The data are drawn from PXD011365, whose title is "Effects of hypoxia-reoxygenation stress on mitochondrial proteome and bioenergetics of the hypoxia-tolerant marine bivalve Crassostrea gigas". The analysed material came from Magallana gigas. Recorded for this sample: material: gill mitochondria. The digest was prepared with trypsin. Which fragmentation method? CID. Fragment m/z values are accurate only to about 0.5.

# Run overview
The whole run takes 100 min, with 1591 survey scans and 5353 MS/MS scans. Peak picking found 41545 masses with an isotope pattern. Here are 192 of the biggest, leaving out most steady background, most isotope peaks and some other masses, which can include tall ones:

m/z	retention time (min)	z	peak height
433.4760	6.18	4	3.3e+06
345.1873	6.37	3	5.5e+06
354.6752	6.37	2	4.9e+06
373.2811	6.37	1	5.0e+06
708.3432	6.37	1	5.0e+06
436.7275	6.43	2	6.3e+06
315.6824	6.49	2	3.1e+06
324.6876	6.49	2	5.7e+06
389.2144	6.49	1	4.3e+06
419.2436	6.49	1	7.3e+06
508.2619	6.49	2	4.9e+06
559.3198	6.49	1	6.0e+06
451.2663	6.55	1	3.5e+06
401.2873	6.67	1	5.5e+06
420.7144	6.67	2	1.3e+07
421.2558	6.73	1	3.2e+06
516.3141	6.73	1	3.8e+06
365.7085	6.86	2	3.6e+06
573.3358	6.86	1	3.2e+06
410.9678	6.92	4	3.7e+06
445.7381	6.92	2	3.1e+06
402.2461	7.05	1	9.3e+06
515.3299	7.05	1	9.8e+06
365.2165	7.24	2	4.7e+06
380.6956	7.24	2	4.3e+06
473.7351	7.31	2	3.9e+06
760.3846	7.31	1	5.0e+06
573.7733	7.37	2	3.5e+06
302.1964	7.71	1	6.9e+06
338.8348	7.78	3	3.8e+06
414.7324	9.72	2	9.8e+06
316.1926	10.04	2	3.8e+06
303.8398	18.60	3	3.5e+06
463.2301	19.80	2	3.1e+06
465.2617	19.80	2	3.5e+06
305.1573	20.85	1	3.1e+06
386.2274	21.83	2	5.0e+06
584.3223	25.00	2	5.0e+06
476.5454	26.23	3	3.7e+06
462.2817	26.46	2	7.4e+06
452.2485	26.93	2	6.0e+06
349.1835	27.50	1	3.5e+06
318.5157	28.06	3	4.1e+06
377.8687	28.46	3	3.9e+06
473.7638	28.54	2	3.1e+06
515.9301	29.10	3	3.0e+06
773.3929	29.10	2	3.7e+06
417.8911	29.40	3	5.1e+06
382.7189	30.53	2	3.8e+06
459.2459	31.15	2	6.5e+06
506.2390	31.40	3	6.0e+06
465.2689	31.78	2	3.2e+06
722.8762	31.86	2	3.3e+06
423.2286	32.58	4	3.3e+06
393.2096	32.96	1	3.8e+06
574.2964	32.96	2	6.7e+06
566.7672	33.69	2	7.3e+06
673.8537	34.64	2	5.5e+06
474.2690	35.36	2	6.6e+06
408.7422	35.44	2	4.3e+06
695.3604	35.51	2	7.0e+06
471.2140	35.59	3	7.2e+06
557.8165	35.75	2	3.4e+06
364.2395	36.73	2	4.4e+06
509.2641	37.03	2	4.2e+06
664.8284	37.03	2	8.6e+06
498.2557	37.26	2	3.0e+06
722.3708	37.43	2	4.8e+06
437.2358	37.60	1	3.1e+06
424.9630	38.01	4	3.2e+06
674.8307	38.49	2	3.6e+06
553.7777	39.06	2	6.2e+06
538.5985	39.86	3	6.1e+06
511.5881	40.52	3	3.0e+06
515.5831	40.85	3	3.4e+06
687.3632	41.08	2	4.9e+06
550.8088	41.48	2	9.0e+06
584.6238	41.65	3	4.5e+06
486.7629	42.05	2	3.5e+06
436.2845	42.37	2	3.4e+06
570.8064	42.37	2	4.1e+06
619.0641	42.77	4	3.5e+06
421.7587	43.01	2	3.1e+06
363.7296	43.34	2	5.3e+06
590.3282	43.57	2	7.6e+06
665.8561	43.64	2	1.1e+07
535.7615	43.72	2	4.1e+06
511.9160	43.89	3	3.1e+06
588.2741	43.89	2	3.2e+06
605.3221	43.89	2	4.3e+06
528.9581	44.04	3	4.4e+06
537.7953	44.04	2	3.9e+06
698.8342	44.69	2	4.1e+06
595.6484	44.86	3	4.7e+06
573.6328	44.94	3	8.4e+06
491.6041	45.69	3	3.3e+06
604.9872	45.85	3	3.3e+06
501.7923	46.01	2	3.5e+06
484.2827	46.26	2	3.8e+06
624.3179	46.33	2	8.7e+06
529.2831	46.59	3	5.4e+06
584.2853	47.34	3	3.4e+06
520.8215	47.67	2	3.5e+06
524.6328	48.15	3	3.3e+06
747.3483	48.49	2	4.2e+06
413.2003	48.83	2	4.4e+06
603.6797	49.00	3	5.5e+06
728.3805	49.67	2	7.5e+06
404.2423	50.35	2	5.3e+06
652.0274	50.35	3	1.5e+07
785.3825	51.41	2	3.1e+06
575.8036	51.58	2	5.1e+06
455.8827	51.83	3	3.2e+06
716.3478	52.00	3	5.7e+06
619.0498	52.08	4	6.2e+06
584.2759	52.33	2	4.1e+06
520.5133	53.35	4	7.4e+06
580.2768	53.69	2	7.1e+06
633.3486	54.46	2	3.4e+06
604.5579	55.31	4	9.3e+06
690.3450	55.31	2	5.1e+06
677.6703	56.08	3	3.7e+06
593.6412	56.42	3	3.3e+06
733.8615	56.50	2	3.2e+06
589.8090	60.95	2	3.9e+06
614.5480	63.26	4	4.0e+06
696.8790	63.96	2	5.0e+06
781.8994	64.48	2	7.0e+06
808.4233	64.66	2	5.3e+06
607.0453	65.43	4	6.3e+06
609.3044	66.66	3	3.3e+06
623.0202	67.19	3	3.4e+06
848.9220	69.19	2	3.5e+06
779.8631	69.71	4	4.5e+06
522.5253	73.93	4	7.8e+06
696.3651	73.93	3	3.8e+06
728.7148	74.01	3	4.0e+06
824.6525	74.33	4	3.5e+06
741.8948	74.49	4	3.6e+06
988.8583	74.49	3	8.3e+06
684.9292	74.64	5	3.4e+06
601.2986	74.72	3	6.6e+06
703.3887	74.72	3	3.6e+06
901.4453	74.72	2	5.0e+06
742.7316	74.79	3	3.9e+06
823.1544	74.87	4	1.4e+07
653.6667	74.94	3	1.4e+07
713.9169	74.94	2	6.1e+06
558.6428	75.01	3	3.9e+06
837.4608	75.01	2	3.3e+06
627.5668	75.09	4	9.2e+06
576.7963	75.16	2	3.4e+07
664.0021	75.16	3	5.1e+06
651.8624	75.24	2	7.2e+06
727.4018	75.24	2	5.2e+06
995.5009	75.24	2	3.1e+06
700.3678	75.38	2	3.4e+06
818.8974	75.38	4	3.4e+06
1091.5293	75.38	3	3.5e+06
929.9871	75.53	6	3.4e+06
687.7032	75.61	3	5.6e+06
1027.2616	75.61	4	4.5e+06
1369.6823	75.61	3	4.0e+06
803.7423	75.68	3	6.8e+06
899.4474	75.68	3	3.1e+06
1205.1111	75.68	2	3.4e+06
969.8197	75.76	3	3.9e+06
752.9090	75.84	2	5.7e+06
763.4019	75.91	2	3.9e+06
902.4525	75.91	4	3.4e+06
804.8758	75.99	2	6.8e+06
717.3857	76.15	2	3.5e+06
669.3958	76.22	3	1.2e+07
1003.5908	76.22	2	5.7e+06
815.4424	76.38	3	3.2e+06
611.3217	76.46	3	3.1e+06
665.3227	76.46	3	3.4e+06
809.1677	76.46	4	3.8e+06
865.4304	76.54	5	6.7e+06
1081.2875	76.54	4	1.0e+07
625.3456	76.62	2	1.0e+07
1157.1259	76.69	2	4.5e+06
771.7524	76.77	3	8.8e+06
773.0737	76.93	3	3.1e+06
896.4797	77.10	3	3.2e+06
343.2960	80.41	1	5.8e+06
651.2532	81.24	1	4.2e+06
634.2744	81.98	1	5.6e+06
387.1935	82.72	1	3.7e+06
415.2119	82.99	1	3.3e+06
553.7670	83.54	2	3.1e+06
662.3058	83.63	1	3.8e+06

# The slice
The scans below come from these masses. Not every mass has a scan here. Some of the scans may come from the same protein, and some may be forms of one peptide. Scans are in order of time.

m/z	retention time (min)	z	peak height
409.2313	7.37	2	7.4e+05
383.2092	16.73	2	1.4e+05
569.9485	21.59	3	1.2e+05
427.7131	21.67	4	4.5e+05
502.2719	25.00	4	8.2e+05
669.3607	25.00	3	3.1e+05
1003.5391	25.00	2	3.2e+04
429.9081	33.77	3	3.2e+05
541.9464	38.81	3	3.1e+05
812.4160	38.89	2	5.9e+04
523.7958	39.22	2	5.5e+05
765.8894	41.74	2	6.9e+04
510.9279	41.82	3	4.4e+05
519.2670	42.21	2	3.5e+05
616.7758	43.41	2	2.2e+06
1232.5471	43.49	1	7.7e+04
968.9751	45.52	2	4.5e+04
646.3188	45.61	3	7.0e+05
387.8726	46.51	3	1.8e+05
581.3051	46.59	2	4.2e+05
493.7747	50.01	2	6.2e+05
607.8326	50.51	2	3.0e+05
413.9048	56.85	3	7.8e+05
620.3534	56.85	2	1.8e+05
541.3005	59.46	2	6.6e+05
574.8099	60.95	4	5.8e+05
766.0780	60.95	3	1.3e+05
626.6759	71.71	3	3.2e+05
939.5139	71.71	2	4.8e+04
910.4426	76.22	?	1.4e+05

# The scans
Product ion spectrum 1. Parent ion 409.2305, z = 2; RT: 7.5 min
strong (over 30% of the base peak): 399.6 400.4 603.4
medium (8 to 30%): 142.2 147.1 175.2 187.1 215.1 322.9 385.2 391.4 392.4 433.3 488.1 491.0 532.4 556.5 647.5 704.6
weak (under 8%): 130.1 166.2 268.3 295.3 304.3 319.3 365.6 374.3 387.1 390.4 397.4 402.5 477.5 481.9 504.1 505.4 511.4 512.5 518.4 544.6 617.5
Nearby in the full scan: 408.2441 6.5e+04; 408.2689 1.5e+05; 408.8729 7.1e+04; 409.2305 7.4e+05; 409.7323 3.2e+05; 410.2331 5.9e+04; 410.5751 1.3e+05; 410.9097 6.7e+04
Peak labels: 175.2 y1, 319.3 y3, 433.3 y4, 532.4 y5, 603.4 y6, 704.6 y7, 215.1 b2, 385.2 b4, 556.5 b6, 268.3 b3-H2O, 187.1 a2, 400.4 p-H2O++
Top candidate: ITAVNGSR, very high

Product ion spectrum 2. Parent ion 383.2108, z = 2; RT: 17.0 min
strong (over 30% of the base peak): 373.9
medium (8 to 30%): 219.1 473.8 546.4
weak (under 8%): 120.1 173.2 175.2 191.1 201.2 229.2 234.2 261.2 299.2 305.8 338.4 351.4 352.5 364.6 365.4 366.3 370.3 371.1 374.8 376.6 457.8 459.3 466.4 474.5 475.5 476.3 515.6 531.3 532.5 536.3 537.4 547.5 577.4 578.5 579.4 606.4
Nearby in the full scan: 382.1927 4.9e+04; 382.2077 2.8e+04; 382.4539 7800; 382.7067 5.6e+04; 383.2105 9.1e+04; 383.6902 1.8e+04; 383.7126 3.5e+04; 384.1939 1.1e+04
Peak labels: no assignments
Top candidate: no peptide assigned

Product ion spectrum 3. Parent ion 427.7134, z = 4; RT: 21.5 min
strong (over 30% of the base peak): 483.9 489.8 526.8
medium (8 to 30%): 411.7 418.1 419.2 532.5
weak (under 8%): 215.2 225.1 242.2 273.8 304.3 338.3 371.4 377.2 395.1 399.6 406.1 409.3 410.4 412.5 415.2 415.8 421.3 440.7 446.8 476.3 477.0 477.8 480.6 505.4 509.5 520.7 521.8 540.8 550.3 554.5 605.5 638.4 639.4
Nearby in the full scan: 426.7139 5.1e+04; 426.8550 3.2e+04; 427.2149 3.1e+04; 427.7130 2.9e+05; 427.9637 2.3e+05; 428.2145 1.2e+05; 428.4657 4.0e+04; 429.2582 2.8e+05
Peak labels: 411.7 y6++, 476.3 y7++, 540.8 y8++, 489.8 y11+++, 242.2 b2, 532.5 y12+++ or y8-NH3++
Top candidate: LQEKEEEFENTRR, very high

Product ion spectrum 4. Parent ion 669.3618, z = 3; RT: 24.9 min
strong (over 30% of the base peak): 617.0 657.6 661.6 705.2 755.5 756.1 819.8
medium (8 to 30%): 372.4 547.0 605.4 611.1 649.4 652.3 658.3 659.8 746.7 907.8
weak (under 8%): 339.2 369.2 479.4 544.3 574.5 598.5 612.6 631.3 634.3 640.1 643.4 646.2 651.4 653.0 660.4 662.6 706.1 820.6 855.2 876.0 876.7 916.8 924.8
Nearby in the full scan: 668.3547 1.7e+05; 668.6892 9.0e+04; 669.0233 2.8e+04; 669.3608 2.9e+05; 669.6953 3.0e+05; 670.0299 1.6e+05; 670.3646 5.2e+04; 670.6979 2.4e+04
Peak labels: 372.4 y6++, 661.6 y12++, 705.2 y13++, 755.5 y14++, 819.8 y15++, 547.0 y15+++, 876.0 y16++, 617.0 y17+++, 369.2 b4, 598.5 b6, 652.3 y12-H2O++, 479.4 b5-H2O, 907.8 b18-H2O++, 746.7 y14-H2O++ or y14-NH3++
Top candidate: ASPIKTSPPASPESRPVER, very high

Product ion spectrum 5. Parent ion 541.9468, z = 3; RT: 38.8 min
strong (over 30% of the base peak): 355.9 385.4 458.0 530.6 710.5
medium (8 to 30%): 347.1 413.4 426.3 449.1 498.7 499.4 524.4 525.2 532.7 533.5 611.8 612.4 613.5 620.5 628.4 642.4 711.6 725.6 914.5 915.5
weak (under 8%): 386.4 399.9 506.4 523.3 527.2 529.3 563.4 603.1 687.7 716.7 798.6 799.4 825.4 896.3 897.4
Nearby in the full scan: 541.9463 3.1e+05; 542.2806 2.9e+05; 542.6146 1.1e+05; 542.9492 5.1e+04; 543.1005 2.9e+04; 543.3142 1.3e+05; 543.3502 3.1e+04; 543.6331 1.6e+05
Peak labels: 385.4 y3, 499.4 y4, 613.5 y5, 710.5 y6, 355.9 y6++, 825.4 y7, 413.4 y7++, 628.4 b5, 914.5 b8, 458.0 b8++, 506.4 b9++, 563.4 b10++, 620.5 b11++, 725.6 b13++, 386.4 y3 13C, 711.6 y6 13C, 915.5 b8 13C
Top candidate: LHTLYGNDPNNPIR, very high

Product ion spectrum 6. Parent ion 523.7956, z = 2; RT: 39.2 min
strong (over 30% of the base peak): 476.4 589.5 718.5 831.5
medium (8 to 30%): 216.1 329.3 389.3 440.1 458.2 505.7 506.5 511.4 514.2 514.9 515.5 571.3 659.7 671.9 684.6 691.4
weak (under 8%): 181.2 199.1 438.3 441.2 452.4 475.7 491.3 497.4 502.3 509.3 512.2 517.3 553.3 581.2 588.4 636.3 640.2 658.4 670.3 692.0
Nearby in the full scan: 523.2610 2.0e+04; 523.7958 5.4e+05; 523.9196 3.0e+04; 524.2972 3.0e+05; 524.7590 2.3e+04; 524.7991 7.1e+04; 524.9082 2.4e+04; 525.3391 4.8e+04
Peak labels: 389.3 y3, 476.4 y4, 589.5 y5, 718.5 y6, 831.5 y7, 216.1 b2, 329.3 b3, 458.2 b4, 571.3 b5, 658.4 b6, 199.1 b2-NH3, 553.3 b5-H2O, 514.9 p-H2O++
Top candidate: SQLEISTIR, very high

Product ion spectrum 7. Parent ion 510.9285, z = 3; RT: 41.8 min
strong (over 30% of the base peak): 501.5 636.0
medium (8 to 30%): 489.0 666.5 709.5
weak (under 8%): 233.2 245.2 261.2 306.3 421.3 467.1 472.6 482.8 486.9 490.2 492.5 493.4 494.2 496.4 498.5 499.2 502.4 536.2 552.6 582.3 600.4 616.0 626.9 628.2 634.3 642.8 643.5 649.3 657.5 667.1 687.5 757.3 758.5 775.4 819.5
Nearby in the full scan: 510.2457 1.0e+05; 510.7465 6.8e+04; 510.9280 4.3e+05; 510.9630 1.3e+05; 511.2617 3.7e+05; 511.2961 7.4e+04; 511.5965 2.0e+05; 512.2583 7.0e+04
Peak labels: 245.2 y4++, 499.2 y8++, 600.4 y10++, 636.0 y11++, 709.5 y12++, 261.2 b2, 233.2 a2
Top candidate: IFASDEYESTLKK, high

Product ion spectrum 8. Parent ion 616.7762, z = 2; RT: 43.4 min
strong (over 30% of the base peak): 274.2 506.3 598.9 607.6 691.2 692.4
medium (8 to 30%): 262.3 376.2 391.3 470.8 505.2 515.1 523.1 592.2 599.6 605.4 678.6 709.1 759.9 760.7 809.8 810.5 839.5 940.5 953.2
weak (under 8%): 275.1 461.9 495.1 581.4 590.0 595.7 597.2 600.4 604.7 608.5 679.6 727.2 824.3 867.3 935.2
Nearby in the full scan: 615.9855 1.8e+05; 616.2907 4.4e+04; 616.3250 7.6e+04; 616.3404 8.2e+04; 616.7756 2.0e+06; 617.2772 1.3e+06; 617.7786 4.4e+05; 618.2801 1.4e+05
Peak labels: 262.3 y2, 391.3 y3, 506.3 y4, 605.4 y5, 692.4 y6, 839.5 y7, 940.5 y8, 470.8 y8++, 461.9 y8-H2O++, 376.2 b3-H2O, 824.3 b7-H2O, 607.6 p-H2O++
Top candidate: EYTFSVDESR, very high

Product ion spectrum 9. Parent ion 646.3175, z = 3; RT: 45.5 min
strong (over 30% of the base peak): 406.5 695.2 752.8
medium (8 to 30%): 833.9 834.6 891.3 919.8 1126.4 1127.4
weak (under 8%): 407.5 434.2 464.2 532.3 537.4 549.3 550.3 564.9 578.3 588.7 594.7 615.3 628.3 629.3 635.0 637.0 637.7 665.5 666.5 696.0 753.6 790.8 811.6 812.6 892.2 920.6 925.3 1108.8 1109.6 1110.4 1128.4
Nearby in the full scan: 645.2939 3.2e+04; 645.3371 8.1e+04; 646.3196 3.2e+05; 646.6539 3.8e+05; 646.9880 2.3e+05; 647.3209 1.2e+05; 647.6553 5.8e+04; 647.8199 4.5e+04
Peak labels: 811.6 y7, 406.5 y7++, 564.9 y10++, 695.2 y12++, 752.8 y13++, 833.9 y14++, 891.3 y15++, 919.8 y16++, 434.2 b4, 549.3 b5, 1126.4 b10, 532.3 b5-NH3, 628.3 b6-H2O, 550.3 b5 13C, 812.6 y7 13C, 1127.4 b10 13C
Top candidate: VGNYDPYSDDPRLGIQK, very high

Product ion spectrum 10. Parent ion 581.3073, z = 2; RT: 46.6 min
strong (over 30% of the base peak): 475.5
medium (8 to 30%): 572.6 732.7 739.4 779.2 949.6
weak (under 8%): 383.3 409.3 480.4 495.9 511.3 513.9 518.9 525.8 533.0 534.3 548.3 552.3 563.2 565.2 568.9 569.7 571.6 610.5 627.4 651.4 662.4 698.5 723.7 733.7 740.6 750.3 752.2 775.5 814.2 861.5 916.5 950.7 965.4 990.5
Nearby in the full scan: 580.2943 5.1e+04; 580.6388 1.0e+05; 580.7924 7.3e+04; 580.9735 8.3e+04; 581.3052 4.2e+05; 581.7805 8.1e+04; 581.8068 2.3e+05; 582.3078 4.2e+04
Peak labels: 383.3 y3, 511.3 y4, 610.5 y5, 739.4 y6, 949.6 y8, 475.5 y8++, 552.3 b5, 651.4 b6, 916.5 b8, 534.3 b5-H2O, 572.6 p-H2O++, 740.6 y6 13C, 950.7 y8 13C
Top candidate: PDPLEVQHAR, very high

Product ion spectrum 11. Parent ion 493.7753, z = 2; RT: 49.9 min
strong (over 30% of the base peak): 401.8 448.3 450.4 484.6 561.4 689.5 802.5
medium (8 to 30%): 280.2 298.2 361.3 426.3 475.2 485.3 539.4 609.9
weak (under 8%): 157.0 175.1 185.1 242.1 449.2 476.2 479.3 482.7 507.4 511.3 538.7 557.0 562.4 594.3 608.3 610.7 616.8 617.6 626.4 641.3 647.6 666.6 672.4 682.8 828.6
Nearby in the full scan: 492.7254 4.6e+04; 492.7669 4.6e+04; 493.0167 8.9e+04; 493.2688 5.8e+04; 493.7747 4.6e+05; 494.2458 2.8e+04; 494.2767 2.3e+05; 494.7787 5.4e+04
Peak labels: 175.1 y1, 361.3 y2, 448.3 y3, 561.4 y4, 689.5 y5, 802.5 y6, 401.8 y6++, 450.4 y7++, 185.1 b2, 298.2 b3, 426.3 b4, 539.4 b5, 626.4 b6, 672.4 y5-NH3, 280.2 b3-H2O, 608.3 b6-H2O, 511.3 a5, 484.6 p-H2O++, 449.2 y3 13C, 562.4 y4 13C
Top candidate: SPIQISWR, very high

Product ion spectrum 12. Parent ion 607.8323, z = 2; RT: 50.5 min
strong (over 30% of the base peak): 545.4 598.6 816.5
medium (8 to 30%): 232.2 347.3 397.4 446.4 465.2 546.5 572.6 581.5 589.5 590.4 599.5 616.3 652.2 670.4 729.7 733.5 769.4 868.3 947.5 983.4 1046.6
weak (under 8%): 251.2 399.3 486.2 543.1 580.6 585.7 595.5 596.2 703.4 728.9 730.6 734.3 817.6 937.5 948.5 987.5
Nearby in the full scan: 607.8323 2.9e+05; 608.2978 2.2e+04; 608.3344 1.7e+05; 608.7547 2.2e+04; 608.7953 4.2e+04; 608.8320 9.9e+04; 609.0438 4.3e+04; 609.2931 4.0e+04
Peak labels: 232.2 y2, 347.3 y3, 446.4 y4, 545.4 y5, 616.3 y6, 816.5 y8, 947.5 y9, 1046.6 y10, 572.6 y11++, 399.3 b4, 486.2 b5, 670.4 b7, 769.4 b8, 868.3 b9, 983.4 b10, 251.2 b3-NH3, 581.5 b6-H2O, 598.6 p-H2O++, 546.5 y5 13C, 817.6 y8 13C, 948.5 y9 13C
Top candidate: APVMSIAVVDGR, very high

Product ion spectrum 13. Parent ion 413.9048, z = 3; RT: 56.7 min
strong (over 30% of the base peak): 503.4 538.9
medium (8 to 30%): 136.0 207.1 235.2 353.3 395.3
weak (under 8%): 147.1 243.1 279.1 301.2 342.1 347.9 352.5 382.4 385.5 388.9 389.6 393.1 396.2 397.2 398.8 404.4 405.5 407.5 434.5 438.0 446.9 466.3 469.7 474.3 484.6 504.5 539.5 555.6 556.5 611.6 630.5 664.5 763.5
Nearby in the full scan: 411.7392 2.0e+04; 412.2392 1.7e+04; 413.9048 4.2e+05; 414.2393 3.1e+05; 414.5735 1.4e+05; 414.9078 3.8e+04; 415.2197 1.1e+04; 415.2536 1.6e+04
Peak labels: 664.5 y5, 763.5 y6, 382.4 y6++, 446.9 y7++, 503.4 y8++, 538.9 y9++, 235.2 b2, 353.3 b6-H2O++, 207.1 a2, 136.0 Y immonium
Top candidate: YALEVFKLEK, high

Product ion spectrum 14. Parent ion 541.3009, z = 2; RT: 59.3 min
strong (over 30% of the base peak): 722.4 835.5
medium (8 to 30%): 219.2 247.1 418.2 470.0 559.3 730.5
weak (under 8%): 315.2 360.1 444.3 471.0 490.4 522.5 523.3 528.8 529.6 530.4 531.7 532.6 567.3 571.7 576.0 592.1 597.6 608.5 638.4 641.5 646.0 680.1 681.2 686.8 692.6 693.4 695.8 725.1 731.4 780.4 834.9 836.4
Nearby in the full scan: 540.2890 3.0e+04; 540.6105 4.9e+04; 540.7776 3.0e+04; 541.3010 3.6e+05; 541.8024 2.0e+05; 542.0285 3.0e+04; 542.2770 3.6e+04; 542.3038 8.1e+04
Peak labels: 444.3 y4, 559.3 y5, 722.4 y6, 835.5 y7, 418.2 y7++, 247.1 b2, 523.3 b4, 638.4 b5, 219.2 a2, 836.4 y7 13C
Top candidate: FVIYDPISK, very high

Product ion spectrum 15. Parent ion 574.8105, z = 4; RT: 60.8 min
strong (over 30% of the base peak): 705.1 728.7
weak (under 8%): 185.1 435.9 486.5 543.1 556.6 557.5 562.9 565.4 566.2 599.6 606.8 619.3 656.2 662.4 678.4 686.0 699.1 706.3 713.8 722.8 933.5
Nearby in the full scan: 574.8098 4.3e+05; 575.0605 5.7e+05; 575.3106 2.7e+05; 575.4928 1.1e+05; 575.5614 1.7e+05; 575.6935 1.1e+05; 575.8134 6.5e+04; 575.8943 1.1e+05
Peak labels: 435.9 y8++, 486.5 y9++, 543.1 y10++, 599.6 y11++, 619.3 y17+++, 662.4 y18+++, 728.7 y21+++, 185.1 b2, 705.1 y20+++ or b14-H2O++
Top candidate: IAGAESLTKDLLLTGHEDGTVR, very high

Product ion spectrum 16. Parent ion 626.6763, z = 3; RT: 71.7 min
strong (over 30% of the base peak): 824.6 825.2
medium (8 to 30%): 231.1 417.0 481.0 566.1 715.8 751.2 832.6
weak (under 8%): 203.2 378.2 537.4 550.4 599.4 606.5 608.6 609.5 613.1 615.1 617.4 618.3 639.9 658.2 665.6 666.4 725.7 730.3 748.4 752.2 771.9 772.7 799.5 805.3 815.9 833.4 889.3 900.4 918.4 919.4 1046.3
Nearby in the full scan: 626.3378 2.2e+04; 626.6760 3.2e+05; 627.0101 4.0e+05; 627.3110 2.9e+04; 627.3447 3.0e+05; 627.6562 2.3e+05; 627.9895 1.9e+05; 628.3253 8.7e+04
Peak labels: 832.6 y7, 417.0 y7++, 481.0 y8++, 537.4 y9++, 566.1 y10++, 715.8 y13++, 751.2 y14++, 824.6 y15++, 231.1 b2, 378.2 b3, 748.4 b7, 805.3 b8, 918.4 b9, 730.3 b7-H2O, 900.4 b9-H2O, 833.4 y7 13C, 919.4 b9 13C
Top candidate: TEFADALGLKPNSIFVR, very high

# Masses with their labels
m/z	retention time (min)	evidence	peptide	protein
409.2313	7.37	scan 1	ITAVNGSR	Lethal(2) giant larvae protein-like protein 1 (A0A8W8IU92)
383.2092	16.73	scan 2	no label	-
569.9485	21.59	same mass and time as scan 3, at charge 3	LQEKEEEFENTRR	Paramyosin (A0A8W8M4N2)
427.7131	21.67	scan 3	LQEKEEEFENTRR	Paramyosin (A0A8W8M4N2)
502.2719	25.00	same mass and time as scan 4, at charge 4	ASPIKTSPPASPESRPVER	Lethal(2) giant larvae protein-like protein 1 (A0A8W8IU92)
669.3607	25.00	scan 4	ASPIKTSPPASPESRPVER	Lethal(2) giant larvae protein-like protein 1 (A0A8W8IU92)
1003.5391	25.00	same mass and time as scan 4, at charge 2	ASPIKTSPPASPESRPVER	Lethal(2) giant larvae protein-like protein 1 (A0A8W8IU92)
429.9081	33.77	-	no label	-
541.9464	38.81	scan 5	LHTLYGNDPNNPIR	Fibronectin type-III domain-containing protein (K1PJY6)
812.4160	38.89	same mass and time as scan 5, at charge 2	LHTLYGNDPNNPIR	Fibronectin type-III domain-containing protein (K1PJY6)
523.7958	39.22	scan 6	SQLEISTIR	Paramyosin (A0A8W8M4N2)
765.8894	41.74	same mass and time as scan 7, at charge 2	IFASDEYESTLKK	NAD(P)H oxidase (H2O2-forming) (A0A8W8I9Z0)
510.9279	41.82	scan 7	IFASDEYESTLKK	NAD(P)H oxidase (H2O2-forming) (A0A8W8I9Z0)
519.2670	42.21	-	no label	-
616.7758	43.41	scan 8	EYTFSVDESR	Lethal(2) giant larvae protein-like protein 1 (A0A8W8IU92)
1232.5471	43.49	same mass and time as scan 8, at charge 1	EYTFSVDESR	Lethal(2) giant larvae protein-like protein 1 (A0A8W8IU92)
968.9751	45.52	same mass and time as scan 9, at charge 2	VGNYDPYSDDPRLGIQK	Lethal(2) giant larvae protein-like protein 1 (A0A8W8IU92)
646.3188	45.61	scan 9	VGNYDPYSDDPRLGIQK	Lethal(2) giant larvae protein-like protein 1 (A0A8W8IU92)
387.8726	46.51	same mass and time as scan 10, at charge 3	PDPLEVQHAR	Lethal(2) giant larvae protein-like protein 1 (A0A8W8IU92)
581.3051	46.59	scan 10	PDPLEVQHAR	Lethal(2) giant larvae protein-like protein 1 (A0A8W8IU92)
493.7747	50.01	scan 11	SPIQISWR	Fibronectin type-III domain-containing protein (K1PJY6)
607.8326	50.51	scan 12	APVMSIAVVDGR	Lethal(2) giant larvae protein-like protein 1 (A0A8W8IU92)
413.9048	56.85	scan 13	YALEVFKLEK	Fibronectin type-III domain-containing protein (K1PJY6)
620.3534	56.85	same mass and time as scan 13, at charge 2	YALEVFKLEK	Fibronectin type-III domain-containing protein (K1PJY6)
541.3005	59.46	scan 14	FVIYDPISK	Fibronectin type-III domain-containing protein (K1PJY6)
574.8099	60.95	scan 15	IAGAESLTKDLLLTGHEDGTVR	Lethal(2) giant larvae protein-like protein 1 (A0A8W8IU92)
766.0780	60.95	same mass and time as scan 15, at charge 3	IAGAESLTKDLLLTGHEDGTVR	Lethal(2) giant larvae protein-like protein 1 (A0A8W8IU92)
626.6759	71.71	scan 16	TEFADALGLKPNSIFVR	NAD(P)H oxidase (H2O2-forming) (A0A8W8I9Z0)
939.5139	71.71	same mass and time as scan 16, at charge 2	TEFADALGLKPNSIFVR	NAD(P)H oxidase (H2O2-forming) (A0A8W8I9Z0)
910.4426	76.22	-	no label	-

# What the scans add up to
- Scans 1, 4, 8, 9, 10, 12 and 15: 7 peptides of Lethal(2) giant larvae protein-like protein 1 (A0A8W8IU92, Magallana gigas). These scans cover residues 119-128, 426-447, 491-507, 687-705, 780-791, 796-805 and 840-847 of its 1120 residues.
- Scans 3 and 6: 2 peptides of Paramyosin (A0A8W8M4N2, Magallana gigas). These scans cover residues 3-11 and 18-30 of its 415 residues.
- Scans 5, 11, 13 and 14: 4 peptides of Fibronectin type-III domain-containing protein (CGI_10009359, K1PJY6, Magallana gigas). These scans cover residues 165-172, 184-193, 258-266 and 623-636 of its 695 residues.
- Scans 7 and 16: 2 peptides of NAD(P)H oxidase (H2O2-forming) (A0A8W8I9Z0, Magallana gigas). These scans cover residues 856-872 and 974-986 of its 1573 residues.